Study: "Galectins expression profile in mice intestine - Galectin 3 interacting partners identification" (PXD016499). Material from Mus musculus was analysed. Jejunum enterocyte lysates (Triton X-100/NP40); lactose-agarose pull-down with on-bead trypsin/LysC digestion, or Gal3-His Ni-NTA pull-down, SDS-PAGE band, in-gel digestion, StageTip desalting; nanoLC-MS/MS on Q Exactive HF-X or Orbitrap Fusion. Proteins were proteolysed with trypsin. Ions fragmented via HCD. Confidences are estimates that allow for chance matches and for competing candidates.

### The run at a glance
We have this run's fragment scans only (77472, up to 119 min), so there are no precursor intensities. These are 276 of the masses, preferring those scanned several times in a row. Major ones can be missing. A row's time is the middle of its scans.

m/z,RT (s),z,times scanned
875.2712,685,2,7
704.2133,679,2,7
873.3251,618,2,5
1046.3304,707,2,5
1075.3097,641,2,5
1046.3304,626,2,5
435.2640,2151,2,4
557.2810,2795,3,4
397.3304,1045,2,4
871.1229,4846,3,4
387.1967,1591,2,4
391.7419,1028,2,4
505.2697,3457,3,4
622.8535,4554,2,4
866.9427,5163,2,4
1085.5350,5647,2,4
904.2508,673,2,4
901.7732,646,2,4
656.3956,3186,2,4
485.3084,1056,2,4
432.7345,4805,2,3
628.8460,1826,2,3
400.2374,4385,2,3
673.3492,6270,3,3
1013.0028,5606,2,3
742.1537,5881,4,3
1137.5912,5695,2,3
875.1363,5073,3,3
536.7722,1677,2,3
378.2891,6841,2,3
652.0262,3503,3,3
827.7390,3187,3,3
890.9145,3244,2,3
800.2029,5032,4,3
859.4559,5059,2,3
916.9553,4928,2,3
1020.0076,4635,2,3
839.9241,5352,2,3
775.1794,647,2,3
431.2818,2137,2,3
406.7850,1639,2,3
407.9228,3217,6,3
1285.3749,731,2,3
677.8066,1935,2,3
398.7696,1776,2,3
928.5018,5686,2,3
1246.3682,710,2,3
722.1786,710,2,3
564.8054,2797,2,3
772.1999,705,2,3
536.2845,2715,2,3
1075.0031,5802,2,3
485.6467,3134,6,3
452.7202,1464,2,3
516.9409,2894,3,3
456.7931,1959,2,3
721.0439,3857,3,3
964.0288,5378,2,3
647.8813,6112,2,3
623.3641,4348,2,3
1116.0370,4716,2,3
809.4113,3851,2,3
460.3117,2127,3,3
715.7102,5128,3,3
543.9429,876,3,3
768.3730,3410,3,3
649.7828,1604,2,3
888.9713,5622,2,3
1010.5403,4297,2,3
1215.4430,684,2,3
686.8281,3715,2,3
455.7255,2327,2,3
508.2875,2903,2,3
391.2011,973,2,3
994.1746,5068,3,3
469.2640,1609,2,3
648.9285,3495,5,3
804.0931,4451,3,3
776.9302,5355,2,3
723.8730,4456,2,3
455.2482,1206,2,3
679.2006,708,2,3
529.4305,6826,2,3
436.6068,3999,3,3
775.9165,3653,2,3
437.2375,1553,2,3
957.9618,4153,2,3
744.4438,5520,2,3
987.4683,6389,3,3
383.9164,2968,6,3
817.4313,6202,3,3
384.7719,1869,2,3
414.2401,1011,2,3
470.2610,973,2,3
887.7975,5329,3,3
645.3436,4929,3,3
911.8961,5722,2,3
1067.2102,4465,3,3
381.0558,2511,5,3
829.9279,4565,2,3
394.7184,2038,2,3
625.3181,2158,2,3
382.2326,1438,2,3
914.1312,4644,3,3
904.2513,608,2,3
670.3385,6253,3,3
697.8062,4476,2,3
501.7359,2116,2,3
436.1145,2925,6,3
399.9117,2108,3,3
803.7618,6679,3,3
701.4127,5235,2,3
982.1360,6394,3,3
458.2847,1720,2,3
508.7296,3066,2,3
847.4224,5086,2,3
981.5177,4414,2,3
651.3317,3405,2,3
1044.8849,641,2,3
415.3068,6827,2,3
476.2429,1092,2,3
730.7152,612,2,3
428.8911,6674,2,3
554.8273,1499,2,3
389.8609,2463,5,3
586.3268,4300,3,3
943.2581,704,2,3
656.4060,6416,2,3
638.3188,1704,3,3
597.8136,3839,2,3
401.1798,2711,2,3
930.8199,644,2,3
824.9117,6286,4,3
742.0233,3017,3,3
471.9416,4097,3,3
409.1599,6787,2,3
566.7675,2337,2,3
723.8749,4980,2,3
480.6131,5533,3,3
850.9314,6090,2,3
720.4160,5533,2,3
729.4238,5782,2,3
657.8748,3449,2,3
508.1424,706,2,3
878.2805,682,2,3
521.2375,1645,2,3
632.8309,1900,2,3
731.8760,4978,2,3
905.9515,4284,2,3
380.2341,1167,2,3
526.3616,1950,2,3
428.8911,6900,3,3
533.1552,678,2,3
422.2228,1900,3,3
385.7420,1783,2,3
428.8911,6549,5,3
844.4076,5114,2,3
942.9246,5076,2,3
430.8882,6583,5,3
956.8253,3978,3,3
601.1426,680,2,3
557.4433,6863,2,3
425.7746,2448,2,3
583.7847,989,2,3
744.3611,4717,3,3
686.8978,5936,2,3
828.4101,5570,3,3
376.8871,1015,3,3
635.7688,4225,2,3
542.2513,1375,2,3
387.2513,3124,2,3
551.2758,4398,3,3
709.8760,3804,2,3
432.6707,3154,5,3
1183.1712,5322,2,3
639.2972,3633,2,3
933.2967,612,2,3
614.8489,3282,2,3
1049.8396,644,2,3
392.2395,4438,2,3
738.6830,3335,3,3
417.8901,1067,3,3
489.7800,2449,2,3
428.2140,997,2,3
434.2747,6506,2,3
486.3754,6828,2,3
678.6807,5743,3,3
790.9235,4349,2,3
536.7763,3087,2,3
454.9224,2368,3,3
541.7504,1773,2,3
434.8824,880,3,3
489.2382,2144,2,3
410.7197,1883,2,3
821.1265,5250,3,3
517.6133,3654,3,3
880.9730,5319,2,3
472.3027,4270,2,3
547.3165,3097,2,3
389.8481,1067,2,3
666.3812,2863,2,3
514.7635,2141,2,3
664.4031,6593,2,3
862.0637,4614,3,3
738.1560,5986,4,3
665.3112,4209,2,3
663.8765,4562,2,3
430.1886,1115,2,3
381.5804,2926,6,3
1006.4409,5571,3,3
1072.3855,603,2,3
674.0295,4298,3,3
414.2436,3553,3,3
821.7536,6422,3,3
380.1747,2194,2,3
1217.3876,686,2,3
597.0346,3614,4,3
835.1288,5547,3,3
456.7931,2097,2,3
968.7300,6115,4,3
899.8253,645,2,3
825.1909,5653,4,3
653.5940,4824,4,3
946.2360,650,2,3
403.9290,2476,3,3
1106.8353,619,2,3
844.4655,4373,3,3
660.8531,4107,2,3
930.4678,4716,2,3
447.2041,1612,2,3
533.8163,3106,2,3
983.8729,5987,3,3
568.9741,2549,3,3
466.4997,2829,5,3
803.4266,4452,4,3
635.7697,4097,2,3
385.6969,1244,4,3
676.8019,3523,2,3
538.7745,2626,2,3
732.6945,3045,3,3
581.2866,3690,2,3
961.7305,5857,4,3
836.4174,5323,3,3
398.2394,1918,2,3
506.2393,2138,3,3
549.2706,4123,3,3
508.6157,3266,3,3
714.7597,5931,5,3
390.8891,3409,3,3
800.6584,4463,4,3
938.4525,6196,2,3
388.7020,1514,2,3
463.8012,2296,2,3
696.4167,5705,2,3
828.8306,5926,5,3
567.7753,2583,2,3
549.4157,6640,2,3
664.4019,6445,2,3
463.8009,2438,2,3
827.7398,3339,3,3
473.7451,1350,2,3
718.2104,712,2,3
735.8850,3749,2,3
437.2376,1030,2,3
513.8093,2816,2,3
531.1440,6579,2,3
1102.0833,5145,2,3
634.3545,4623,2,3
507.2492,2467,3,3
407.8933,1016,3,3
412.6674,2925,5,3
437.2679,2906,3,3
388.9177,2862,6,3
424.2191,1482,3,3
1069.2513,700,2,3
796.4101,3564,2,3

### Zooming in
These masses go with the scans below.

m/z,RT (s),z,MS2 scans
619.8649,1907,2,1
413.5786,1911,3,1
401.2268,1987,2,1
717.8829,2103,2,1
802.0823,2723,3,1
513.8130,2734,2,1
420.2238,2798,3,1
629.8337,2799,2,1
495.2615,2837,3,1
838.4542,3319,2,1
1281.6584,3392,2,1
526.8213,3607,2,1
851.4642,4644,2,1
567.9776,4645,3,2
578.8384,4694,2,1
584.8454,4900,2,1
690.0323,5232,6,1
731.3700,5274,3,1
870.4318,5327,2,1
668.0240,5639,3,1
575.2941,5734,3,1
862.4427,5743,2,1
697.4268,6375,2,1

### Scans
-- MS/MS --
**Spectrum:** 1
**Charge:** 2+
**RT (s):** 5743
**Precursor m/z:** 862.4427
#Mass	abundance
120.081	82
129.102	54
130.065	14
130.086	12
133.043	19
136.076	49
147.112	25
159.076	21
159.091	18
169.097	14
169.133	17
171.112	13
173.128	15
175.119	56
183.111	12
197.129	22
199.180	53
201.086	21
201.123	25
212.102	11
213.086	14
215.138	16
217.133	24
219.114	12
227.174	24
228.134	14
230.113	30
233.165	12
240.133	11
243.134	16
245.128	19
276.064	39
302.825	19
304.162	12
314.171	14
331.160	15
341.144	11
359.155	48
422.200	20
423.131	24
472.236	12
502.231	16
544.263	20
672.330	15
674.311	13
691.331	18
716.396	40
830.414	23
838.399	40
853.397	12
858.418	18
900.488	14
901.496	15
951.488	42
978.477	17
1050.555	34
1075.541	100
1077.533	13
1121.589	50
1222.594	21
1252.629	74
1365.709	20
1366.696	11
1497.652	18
Match: SAAEIMAVLFFHTMR (prob. 90%)
Fragment assignments:
mz,ion
120.081,Imm-F
159.076,b2
175.119,y1
212.102,b3-H2O
230.113,b3
314.171,int. AEI
331.160,a4
341.144,b4-H2O
359.155,b4
472.236,b5
544.263,y4
674.311,b7
691.331,y5
838.399,y6
951.488,y7
1050.555,y8
1121.589,y9
1252.629,y10
1365.709,y11

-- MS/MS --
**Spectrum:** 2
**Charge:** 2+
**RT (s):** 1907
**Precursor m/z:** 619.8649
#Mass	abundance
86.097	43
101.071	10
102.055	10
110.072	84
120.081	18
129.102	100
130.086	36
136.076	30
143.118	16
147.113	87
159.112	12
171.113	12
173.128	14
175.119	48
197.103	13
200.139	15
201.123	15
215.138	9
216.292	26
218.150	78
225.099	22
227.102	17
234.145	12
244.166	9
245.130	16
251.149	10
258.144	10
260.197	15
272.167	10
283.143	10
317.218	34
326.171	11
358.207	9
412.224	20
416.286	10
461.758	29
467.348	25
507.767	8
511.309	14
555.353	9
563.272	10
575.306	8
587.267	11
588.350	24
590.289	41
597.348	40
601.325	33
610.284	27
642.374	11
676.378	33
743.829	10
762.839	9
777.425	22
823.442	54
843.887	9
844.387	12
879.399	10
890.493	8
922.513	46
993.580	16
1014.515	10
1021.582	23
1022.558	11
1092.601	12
Match: ARGQALPEVVAK (prob. 90%)
Fragment assignments:
mz,ion
86.097,Imm-L/I
101.071,Imm-Q
102.055,Imm-E
129.102,y1-H2O
130.086,y1-NH3
147.113,y1
200.139,y2-H2O
201.123,y2-NH3
218.150,y2
317.218,y3
326.171,int. PEV
412.224,b8^2+
416.286,y4
461.758,b9^2+
597.348,b6
823.442,b8
922.513,b9
993.580,y10-H2O
1021.582,b10

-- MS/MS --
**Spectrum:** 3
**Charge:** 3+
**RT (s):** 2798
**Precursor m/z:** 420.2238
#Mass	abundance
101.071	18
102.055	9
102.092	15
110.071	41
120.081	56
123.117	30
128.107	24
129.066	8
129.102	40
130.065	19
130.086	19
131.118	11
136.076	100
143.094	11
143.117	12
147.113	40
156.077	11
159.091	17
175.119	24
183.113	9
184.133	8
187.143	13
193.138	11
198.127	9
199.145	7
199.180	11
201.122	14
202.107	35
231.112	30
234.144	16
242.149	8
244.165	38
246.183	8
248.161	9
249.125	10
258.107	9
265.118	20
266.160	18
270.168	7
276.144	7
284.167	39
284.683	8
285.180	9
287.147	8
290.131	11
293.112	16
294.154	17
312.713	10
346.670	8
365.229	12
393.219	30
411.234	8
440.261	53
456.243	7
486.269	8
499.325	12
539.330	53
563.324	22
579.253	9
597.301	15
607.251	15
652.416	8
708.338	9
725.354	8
Match: YEQWIVGVHK (prob. 99%)
Fragment assignments:
mz,ion
101.071,Imm-Q
102.055,Imm-E
110.071,Imm-H
129.102,y1-H2O
130.086,y1-NH3
136.076,Imm-Y
147.113,y1
159.091,Imm-W
265.118,a2
266.160,y2-H2O
270.168,y5^2+
293.112,b2
294.154,int. GVH
365.229,y3-H2O
411.234,y7-NH3^2+
440.261,y4
539.330,y5
579.253,a4
607.251,b4
652.416,y6

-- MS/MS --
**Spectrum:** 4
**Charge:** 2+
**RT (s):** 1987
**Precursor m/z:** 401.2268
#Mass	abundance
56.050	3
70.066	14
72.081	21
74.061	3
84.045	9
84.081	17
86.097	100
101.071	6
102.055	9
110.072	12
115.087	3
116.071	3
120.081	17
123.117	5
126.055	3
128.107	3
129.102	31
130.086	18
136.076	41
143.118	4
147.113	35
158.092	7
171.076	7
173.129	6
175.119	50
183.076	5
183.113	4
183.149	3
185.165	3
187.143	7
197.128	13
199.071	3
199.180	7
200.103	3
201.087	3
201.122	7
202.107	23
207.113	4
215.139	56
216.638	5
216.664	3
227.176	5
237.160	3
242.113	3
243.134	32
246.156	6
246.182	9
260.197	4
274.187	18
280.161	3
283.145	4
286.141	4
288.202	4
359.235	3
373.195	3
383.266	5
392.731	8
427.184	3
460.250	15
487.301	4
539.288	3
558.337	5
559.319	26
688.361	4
Match: LEVGEVR (prob. 95%)
Fragment assignments:
mz,ion
72.081,Imm-V
84.045,Imm-E-H2O
86.097,Imm-L/I
102.055,Imm-E
158.092,y1-NH3
175.119,y1
215.139,a2
243.134,b2
274.187,y2
280.161,y5^2+
286.141,int. EVG
460.250,y4
559.319,y5
688.361,y6

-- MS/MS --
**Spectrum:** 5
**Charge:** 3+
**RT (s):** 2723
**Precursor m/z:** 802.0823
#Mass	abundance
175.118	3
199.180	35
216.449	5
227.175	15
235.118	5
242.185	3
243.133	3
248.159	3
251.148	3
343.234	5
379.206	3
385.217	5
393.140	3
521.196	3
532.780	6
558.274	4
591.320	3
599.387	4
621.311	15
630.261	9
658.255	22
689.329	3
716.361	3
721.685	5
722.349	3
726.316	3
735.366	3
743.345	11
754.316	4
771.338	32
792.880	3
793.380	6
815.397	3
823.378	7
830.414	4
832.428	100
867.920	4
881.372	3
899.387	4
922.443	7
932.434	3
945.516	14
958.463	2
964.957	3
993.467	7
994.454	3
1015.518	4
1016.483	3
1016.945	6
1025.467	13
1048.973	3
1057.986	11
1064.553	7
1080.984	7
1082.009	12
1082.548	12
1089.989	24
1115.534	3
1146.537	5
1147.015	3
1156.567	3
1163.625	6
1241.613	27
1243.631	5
Match: IKPHLMSQEVPEDWDKQPVK (prob. 90%)
Fragment assignments:
mz,ion
242.185,b2
343.234,y3
532.780,b9^2+
599.387,y5
621.311,y10^2+
721.685,y18^3+
735.366,y12^2+
958.463,b16-H2O^2+
1015.518,y8
1064.553,b9
1163.625,b10
1241.613,y10

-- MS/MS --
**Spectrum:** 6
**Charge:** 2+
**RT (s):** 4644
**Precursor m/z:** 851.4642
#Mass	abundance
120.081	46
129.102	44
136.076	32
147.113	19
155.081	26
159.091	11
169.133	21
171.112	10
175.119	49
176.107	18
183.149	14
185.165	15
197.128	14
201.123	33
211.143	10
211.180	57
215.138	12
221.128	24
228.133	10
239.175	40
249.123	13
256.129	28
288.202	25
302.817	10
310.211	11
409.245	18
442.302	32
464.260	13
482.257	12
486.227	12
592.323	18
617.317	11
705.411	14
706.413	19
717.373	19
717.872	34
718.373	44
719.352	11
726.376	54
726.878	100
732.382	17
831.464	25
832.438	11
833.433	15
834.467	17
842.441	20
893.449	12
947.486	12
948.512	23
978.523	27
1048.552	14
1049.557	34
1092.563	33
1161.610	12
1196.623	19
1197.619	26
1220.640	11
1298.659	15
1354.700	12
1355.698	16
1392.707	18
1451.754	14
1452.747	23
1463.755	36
Match: (+26)-VLAGDKNFITAEELR (prob. 80%)
Fragment assignments:
mz,ion
120.081,Imm-F
175.119,y1
211.180,a2
239.175,b2
288.202,y2
310.211,b3
482.257,b5
617.317,y5
718.373,y6
732.382,y13^2+
831.464,y7
842.441,p-H2O^2+
978.523,y8
1092.563,y9
1220.640,y10
1392.707,y12
1463.755,y13

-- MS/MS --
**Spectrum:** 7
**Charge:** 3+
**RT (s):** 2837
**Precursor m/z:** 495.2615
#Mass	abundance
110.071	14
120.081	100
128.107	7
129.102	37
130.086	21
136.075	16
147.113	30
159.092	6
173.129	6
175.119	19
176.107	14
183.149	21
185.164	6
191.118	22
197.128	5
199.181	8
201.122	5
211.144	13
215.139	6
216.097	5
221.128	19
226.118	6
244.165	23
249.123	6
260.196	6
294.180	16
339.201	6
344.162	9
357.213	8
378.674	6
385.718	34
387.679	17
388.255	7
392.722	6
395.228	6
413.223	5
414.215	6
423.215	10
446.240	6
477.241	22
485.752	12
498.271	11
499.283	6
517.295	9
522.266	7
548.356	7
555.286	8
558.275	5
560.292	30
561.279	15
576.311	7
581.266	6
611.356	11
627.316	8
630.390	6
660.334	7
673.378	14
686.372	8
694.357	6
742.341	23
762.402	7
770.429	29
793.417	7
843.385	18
Match: TYRHESVLGFFK (prob. 99%)
Fragment assignments:
mz,ion
110.071,Imm-H
120.081,Imm-F
129.102,y1-H2O
130.086,y1-NH3
136.075,Imm-Y
147.113,y1
221.128,y3^2+
294.180,y2
344.162,b5^2+
357.213,int. SVLG
378.674,b6-H2O^2+
387.679,b6^2+
498.271,y4
522.266,b9^2+
558.275,b4
611.356,y5
660.334,b11-H2O^2+
Probably co-isolated: SQIHDIVLVGGSTR [z=3] - y1 175.119, b2 216.097, y5 477.241, y6 576.311, b5 581.266, b7 793.417

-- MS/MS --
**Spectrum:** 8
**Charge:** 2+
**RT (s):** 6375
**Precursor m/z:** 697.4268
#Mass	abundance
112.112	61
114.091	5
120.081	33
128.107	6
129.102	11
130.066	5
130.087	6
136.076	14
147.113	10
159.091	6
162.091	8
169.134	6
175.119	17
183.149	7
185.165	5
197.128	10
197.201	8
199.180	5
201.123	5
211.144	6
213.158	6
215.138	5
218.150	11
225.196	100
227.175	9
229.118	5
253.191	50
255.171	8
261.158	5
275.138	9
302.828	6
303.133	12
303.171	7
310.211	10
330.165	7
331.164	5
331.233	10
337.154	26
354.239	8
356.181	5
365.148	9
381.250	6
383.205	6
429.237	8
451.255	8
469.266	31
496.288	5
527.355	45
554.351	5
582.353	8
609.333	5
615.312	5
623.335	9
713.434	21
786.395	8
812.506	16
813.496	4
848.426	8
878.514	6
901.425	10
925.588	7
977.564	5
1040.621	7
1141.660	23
Match: (+26)-ILTDIVWPVIAK (prob. 85%)
Fragment assignments:
mz,ion
112.112,a1
129.102,y1-H2O
130.087,y1-NH3
147.113,y1
159.091,Imm-W
169.134,int. PV-CO
185.165,int. IV-CO
197.128,int. PV
201.123,y2-NH3
213.158,int. IV
215.138,int. LT
218.150,y2
225.196,a2
229.118,int. DI
253.191,b2
310.211,int. PVI
330.165,int. LTD
331.233,y3
354.239,b3
381.250,int. PVIA
383.205,int. VWP
429.237,int. TDIV
451.255,b4-H2O
469.266,b4
496.288,int. IVWP
527.355,y5
582.353,b5
713.434,y6
812.506,y7
925.588,y8
1040.621,y9
1141.660,y10

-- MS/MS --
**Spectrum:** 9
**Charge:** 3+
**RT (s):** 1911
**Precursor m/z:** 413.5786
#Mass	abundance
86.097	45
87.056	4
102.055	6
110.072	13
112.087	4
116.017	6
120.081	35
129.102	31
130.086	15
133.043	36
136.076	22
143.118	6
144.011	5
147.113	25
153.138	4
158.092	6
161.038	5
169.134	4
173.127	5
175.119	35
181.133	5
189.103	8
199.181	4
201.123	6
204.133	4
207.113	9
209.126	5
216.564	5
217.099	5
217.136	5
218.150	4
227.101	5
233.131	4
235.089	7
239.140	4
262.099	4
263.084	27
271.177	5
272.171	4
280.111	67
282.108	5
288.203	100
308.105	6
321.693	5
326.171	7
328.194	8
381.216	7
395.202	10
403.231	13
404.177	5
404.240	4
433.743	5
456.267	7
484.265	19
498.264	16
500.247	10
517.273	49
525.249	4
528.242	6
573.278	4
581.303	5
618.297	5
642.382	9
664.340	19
Match: ARGQALPEVVAK (prob. 90%)
Fragment assignments:
mz,ion
86.097,Imm-L/I
102.055,Imm-E
112.087,Imm-R-NH3
129.102,y1-H2O
130.086,y1-NH3
147.113,y1
201.123,y2-NH3
207.113,b4^2+
218.150,y2
321.693,y6^2+
456.267,a5
484.265,b5
642.382,y6

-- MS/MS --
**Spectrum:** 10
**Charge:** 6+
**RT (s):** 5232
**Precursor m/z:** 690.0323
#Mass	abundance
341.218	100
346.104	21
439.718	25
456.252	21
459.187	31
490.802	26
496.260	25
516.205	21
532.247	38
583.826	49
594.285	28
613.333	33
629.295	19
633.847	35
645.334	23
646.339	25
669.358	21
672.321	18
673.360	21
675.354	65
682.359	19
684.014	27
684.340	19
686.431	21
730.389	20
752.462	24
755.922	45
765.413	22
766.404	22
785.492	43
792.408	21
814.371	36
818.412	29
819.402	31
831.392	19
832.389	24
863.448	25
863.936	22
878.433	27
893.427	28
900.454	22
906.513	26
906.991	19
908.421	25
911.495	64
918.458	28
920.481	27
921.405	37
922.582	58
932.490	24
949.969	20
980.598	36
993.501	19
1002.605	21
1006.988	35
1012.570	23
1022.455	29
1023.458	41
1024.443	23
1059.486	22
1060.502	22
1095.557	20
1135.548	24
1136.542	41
Match: HRPDLC(cam)VIWVDAHADINTPLTTVSGNIHGQPLSFLIK (prob. 60%)
Fragment assignments:
mz,ion
439.718,b7^2+
496.260,b8^2+
755.922,y14^2+
878.433,b7
893.427,b15^2+
949.969,b16^2+
1002.605,y9
1006.988,b17^2+

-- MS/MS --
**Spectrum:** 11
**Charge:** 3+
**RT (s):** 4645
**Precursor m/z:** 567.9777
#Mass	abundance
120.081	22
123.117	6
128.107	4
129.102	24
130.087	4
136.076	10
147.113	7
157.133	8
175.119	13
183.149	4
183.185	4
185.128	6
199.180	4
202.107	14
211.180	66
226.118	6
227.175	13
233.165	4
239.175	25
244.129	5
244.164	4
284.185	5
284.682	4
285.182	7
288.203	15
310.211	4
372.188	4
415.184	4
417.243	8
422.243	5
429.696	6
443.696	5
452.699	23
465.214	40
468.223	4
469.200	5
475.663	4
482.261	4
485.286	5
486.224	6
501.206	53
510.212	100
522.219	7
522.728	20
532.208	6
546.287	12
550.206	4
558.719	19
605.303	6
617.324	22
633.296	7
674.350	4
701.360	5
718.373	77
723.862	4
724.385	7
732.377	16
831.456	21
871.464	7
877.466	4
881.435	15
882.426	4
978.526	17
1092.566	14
Match: (+26)-VLAGDKNFITAEELR (prob. 85%)
Fragment assignments:
mz,ion
120.081,Imm-F
157.133,int. LA-CO
175.119,y1
185.128,int. LA
211.180,a2
239.175,b2
244.129,int. DK
288.203,y2
310.211,b3
372.188,int. AGDK
417.243,y3
482.261,b5
546.287,y4
617.324,y5
718.373,y6
723.862,y13-NH3^2+
732.377,y13^2+
831.456,y7
871.464,b8
978.526,y8
1092.566,y9

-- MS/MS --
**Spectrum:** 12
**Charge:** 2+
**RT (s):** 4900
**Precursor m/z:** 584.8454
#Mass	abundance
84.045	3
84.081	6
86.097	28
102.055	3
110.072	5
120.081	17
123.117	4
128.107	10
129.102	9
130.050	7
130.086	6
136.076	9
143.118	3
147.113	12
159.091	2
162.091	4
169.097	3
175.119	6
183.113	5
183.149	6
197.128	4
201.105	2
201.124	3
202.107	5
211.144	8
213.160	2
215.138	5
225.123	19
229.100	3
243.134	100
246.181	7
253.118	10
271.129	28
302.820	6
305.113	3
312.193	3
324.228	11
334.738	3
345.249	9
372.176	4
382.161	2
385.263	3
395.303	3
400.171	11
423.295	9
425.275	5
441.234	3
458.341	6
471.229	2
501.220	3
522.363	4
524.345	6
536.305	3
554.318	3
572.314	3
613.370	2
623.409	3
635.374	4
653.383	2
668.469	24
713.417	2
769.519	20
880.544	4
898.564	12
Match: (ac)-DLETPIIVVK (prob. 65%)
Fragment assignments:
mz,ion
84.045,Imm-E-H2O
84.081,Imm-K-NH3
86.097,Imm-L/I
102.055,Imm-E
129.102,y1-H2O
130.050,a1
130.086,y1-NH3
147.113,y1
183.149,int. PI-CO
211.144,int. PI
213.160,int. IV
243.134,a2
246.181,y2
253.118,b2-H2O
271.129,b2
312.193,int. TPI
324.228,int. PII
334.738,y6^2+
345.249,y3
372.176,a3
382.161,b3-H2O
385.263,y7^2+
400.171,b3
423.295,int. PIIV
425.275,int. TPII
441.234,int. LETP
501.220,b4
522.363,int. PIIVV
668.469,y6
769.519,y7
880.544,y8-H2O
898.564,y8

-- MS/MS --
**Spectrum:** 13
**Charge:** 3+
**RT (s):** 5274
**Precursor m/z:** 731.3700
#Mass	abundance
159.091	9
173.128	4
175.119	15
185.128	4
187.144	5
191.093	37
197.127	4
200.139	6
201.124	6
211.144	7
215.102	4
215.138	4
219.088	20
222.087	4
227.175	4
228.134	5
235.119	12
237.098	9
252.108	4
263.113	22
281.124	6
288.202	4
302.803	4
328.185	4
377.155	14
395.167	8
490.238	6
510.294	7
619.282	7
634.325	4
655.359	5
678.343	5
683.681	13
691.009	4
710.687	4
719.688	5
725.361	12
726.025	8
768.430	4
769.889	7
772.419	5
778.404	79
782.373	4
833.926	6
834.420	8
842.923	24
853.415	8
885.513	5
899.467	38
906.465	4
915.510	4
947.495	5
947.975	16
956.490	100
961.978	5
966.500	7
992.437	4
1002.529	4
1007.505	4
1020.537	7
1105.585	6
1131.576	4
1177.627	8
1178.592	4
Match: none found

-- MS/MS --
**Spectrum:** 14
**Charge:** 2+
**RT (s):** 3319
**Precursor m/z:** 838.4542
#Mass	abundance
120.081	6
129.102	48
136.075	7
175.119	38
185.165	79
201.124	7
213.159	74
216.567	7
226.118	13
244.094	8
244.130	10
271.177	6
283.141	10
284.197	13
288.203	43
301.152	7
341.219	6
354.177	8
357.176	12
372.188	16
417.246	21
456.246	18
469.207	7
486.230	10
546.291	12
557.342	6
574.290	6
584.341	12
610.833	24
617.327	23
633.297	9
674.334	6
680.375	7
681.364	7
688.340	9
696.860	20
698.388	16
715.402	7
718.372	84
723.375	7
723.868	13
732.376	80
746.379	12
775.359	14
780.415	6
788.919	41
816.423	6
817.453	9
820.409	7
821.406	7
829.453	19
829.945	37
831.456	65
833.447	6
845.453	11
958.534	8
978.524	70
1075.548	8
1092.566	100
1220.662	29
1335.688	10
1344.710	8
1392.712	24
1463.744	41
Relative to scan 11, this peptide measures about 26.02 Da lighter. The peaks in common include that scan's y3, y4, y5, y6, y7, y8, y9 and y13^2+. Shifted by that mass: scan 11's b2 to 213.159, b3 to 284.197, b5 to 456.246, b8 to 845.453.
Match: VLAGDKNFITAEELR (prob. 99%)
Fragment assignments:
mz,ion
120.081,Imm-F
175.119,y1
185.165,a2
213.159,b2
244.094,int. AGD
244.130,int. DK
271.177,y2-NH3
284.197,b3
288.203,y2
301.152,int. GDK
341.219,b4
357.176,int. LAGD
372.188,int. AGDK
417.246,y3
456.246,b5
546.291,y4
584.341,b6
610.833,y10^2+
617.327,y5
680.375,b7-H2O
688.340,y12-NH3^2+
696.860,y12^2+
698.388,b7
718.372,y6
723.375,y13-H2O^2+
723.868,y13-NH3^2+
732.376,y13^2+
788.919,y14^2+
817.453,a8
829.453,p-H2O^2+
829.945,p-NH3^2+
831.456,y7
845.453,b8
958.534,b9
978.524,y8
1075.548,y9-NH3
1092.566,y9
1220.662,y10
1335.688,y11
1392.712,y12
1463.744,y13

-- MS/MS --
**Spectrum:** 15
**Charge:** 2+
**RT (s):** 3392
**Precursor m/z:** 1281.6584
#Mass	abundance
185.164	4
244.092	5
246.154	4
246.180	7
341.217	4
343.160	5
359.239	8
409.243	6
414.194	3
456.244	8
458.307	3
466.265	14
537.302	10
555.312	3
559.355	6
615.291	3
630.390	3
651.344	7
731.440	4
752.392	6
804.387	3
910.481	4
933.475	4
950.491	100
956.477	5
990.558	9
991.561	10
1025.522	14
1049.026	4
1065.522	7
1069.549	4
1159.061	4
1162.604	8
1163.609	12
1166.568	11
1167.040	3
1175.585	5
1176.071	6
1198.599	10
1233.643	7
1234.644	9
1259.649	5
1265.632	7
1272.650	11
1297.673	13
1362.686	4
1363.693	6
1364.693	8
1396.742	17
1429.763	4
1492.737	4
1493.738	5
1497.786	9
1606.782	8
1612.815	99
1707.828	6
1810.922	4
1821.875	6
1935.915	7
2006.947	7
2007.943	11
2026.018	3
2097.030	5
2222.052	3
Match: IVQGDTEGRLEVVTDPTTNAGYVK (prob. 99%)
Fragment assignments:
mz,ion
185.164,a2
246.180,y2
341.217,b3
409.243,y3
414.194,int. PTTN
466.265,y4
537.302,y5
651.344,y6
752.392,y7
910.481,y17^2+
933.475,y9-NH3
950.491,y9
956.477,b9
1025.522,y19^2+
1049.026,b20^2+
1065.522,y10
1069.549,b10
1159.061,b22^2+
1166.568,y11
1175.585,y22^2+
1198.599,b11
1265.632,y12
1272.650,p-H2O^2+
1297.673,b12
1364.693,y13
1396.742,b13
1493.738,y14
1497.786,b14
1612.815,b15
1810.922,b17
2026.018,b19
2097.030,b20

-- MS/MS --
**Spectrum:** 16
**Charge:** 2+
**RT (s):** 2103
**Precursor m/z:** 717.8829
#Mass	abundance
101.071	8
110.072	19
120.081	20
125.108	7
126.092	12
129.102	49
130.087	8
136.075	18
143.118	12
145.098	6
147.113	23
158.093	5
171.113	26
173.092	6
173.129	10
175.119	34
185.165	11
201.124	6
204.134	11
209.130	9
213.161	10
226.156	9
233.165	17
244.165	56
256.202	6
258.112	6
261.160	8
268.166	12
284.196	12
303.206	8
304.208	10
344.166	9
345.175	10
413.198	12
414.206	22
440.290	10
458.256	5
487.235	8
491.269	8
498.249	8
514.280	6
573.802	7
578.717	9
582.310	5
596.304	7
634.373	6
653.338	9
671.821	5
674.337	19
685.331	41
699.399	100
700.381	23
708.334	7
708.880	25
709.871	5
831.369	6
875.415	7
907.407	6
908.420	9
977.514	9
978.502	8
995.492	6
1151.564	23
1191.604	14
Match: (ac)-KISSDLDGHPVPK (prob. 65%)
Fragment assignments:
mz,ion
110.072,Imm-H
129.102,y1-H2O
130.087,y1-NH3
143.118,a1
147.113,y1
171.113,b1
226.156,y2-H2O
244.165,y2
256.202,a2
284.196,b2
440.290,y4
458.256,b4
498.249,b9^2+
596.304,b11^2+
634.373,y6
708.880,p-H2O^2+
977.514,y9
995.492,b9
1151.564,y11
1191.604,b11

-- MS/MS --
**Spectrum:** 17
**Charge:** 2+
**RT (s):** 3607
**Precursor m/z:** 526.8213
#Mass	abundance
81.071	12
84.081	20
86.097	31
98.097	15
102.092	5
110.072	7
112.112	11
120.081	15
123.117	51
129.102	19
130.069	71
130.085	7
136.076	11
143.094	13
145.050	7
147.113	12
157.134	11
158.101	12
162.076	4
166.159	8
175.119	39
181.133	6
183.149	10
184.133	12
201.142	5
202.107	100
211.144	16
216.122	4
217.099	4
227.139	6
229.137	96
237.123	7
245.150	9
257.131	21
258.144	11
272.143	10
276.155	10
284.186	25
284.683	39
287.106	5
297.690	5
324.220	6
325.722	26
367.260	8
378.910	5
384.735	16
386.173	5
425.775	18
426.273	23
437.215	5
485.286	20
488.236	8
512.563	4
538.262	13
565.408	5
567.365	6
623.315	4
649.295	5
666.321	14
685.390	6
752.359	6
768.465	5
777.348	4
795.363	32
Match: (+26)-LAIKLPDEK (prob. 35%)
Fragment assignments:
mz,ion
84.081,Imm-K-NH3
86.097,Imm-L/I
112.112,a1
129.102,y1-H2O
130.085,y1-NH3
147.113,y1
183.149,a2
211.144,b2
258.144,y2-H2O
276.155,y2
488.236,y4
565.408,b5

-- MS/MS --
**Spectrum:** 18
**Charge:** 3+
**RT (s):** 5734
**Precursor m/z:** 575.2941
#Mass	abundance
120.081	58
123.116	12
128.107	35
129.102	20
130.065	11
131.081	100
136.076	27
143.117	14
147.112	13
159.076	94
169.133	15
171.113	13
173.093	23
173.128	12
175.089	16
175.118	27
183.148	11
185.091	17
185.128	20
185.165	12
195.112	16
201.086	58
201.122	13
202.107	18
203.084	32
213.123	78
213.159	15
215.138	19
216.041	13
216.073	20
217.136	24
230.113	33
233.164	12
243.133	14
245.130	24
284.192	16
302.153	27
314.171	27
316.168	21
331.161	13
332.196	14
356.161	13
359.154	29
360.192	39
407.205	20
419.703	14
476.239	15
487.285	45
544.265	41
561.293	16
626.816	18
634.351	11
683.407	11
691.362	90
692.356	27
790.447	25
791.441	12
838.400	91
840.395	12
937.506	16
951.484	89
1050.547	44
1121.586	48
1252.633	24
The same neutral mass as scan 1, in a different charge state and at about the same time. Shared peaks include that scan's b4, y1, y4, y6, y7, y8, y9 and y10.
Match: SAAEIMAVLFFHTMR (prob. 99%)
Fragment assignments:
mz,ion
120.081,Imm-F
131.081,a2
143.117,int. AV-CO
159.076,b2
171.113,int. AV
173.093,int. AE-CO
175.089,int. MA-CO
175.118,y1
185.165,int. VL-CO
201.086,int. AE
203.084,int. MA
213.159,int. VL
215.138,int. EI-CO
217.136,int. IM-CO
230.113,b3
243.133,int. EI
245.130,int. IM
302.153,int. MAV
314.171,int. AEI
316.168,int. IMA
331.161,a4
359.154,b4
407.205,y3
419.703,y6^2+
476.239,y7^2+
544.265,y4
561.293,y9^2+
626.816,y10^2+
838.400,y6
951.484,y7
1050.547,y8
1121.586,y9
1252.633,y10

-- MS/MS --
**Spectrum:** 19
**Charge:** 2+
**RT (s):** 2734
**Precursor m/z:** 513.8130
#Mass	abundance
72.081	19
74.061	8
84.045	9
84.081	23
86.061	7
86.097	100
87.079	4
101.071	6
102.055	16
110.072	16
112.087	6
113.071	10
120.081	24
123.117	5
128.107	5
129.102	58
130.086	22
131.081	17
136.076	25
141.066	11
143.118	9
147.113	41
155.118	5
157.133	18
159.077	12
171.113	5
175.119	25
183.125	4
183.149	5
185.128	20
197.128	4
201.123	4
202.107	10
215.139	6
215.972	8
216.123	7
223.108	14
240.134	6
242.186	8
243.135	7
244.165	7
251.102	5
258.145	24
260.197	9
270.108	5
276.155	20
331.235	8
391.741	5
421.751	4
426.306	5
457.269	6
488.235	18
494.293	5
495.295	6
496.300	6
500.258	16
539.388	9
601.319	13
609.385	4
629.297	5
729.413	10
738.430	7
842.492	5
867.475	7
Match: LAIKLPDEK (prob. 99%)
Fragment assignments:
mz,ion
84.045,Imm-E-H2O
84.081,Imm-K-NH3
86.097,Imm-L/I
102.055,Imm-E
129.102,y1-H2O
130.086,y1-NH3
147.113,y1
157.133,a2
185.128,b2
258.145,y2-H2O
276.155,y2
421.751,y7^2+
426.306,b4
457.269,y8^2+
488.235,y4
539.388,b5
601.319,y5
729.413,y6
842.492,y7

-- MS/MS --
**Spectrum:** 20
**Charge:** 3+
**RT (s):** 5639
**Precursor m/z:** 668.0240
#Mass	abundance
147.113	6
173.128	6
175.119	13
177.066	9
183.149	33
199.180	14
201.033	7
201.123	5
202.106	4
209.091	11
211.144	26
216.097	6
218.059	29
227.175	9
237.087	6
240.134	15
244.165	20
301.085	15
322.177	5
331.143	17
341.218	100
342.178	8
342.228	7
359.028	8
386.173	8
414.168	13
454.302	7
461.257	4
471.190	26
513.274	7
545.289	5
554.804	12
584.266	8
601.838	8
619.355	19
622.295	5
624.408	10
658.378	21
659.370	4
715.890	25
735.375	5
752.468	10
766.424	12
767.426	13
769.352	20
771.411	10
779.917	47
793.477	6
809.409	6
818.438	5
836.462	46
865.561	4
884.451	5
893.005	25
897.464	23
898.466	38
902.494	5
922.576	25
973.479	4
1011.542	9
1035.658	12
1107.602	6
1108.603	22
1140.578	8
Match: GC(cam)LLQDLLVSFSRPPGSR (prob. 99%)
Fragment assignments:
mz,ion
175.119,y1
218.059,b2
331.143,b3
513.274,y5
545.289,y10^2+
601.838,y11^2+
658.378,y12^2+
715.890,y13^2+
771.411,y14-NH3^2+
779.917,y14^2+
836.462,y15^2+
893.005,y16^2+
973.479,y9-NH3
Probably co-isolated: ILPIMFPALYR [z=2] - b2 227.175, y5 619.355, y6 766.424, y7 897.464, y9 1107.602

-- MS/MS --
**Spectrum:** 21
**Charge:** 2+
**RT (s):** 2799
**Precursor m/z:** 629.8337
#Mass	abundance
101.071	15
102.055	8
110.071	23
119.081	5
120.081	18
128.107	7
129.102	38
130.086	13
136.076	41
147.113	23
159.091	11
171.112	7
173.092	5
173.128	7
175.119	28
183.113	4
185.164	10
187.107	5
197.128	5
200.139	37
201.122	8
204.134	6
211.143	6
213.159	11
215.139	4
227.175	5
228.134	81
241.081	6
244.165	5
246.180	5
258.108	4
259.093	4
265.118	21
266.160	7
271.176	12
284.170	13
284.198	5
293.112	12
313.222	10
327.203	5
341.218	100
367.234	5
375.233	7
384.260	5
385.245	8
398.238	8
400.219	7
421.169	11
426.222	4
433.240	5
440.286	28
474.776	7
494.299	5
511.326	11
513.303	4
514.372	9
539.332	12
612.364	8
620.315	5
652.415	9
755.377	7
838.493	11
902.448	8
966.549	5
Same neutral mass as scan 3, in a different charge state and at about the same time. Recurring here: that scan's b2, y1, y5 and y6.
Match: YEQWIVGVHK (prob. 99%)
Fragment assignments:
mz,ion
101.071,Imm-Q
102.055,Imm-E
110.071,Imm-H
129.102,y1-H2O
130.086,y1-NH3
136.076,Imm-Y
147.113,y1
159.091,Imm-W
265.118,a2
266.160,y2-H2O
284.170,y2
293.112,b2
421.169,b3
539.332,y5
652.415,y6
838.493,y7
966.549,y8

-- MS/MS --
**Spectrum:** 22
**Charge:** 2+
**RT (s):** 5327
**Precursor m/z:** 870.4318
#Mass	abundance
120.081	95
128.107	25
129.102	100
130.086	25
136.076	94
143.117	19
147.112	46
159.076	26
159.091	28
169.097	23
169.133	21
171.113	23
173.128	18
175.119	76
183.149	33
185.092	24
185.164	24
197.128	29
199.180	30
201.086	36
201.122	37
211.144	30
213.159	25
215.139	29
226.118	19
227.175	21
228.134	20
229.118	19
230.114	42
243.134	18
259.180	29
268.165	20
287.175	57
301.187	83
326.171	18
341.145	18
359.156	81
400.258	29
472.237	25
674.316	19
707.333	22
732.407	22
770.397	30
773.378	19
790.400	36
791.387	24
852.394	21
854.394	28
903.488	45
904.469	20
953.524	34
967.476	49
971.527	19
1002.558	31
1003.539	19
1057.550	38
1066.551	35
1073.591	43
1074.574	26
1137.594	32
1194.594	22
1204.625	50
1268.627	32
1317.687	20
Against scan 1, the neutral mass is about 15.98 Da heavier. Shared peaks include that scan's b2, b3, b4, b5, b7 and y1. Moved by the same mass: that scan's y6 to 854.394, y7 to 967.476, y8 to 1066.551, y10 to 1268.627.
Match: SAAEIMAVLFFHTM(ox)R (prob. 80%); alternatively SAAEIMAVLFFH(ox)TMR (prob. 15%)
Fragment assignments (first sequence):
mz,ion
120.081,Imm-F
159.076,b2
175.119,y1
230.114,b3
341.145,b4-H2O
359.156,b4
472.237,b5
674.316,b7
707.333,y5
773.378,b8
790.400,y6-CH4SO
791.387,y13^2+
854.394,y6
903.488,y7-CH4SO
967.476,y7
1066.551,y8
1073.591,y9-CH4SO
1137.594,y9
1204.625,y10-CH4SO
1268.627,y10
1317.687,b12

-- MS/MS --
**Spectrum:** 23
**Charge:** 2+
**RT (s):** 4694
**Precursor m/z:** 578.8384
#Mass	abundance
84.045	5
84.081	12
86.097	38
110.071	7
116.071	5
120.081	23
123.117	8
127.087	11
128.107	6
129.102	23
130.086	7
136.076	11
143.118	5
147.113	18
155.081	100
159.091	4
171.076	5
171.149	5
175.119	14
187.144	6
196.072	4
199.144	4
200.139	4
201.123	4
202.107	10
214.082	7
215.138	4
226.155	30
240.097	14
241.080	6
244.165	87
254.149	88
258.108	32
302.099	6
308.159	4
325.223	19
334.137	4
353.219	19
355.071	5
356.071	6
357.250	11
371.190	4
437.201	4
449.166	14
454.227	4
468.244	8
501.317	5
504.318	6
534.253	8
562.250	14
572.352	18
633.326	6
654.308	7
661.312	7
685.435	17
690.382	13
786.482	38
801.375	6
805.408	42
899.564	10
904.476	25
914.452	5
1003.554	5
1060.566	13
Match: (ac)-TNITLANVIR (prob. 85%)
Fragment assignments:
mz,ion
86.097,Imm-L/I
116.071,a1
175.119,y1
240.097,b2-H2O
241.080,b2-NH3
258.108,b2
371.190,b3
454.227,b4-H2O
501.317,y4
572.352,y5
685.435,y6
786.482,y7
899.564,y8

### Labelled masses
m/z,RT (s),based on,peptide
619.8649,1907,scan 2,ARGQALPEVVAK
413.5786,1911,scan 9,ARGQALPEVVAK
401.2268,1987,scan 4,LEVGEVR
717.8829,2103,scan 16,(ac)-KISSDLDGHPVPK (uncertain)
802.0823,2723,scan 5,IKPHLMSQEVPEDWDKQPVK
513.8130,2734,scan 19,LAIKLPDEK
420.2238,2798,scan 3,YEQWIVGVHK
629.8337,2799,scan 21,YEQWIVGVHK
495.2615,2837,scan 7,TYRHESVLGFFK
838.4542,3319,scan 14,VLAGDKNFITAEELR
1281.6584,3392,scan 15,IVQGDTEGRLEVVTDPTTNAGYVK
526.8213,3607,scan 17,(+26)-LAIKLPDEK (only a guess)
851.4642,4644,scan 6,(+26)-VLAGDKNFITAEELR (uncertain)
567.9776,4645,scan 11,(+26)-VLAGDKNFITAEELR
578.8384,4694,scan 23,(ac)-TNITLANVIR
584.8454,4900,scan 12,(ac)-DLETPIIVVK (uncertain)
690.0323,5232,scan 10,HRPDLC(cam)VIWVDAHADINTPLTTVSGNIHGQPLSFLIK (uncertain)
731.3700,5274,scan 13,unknown
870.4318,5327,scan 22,SAAEIMAVLFFHTM(ox)R (site uncertain)
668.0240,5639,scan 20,GC(cam)LLQDLLVSFSRPPGSR
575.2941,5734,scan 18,SAAEIMAVLFFHTMR
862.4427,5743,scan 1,SAAEIMAVLFFHTMR
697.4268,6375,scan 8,(+26)-ILTDIVWPVIAK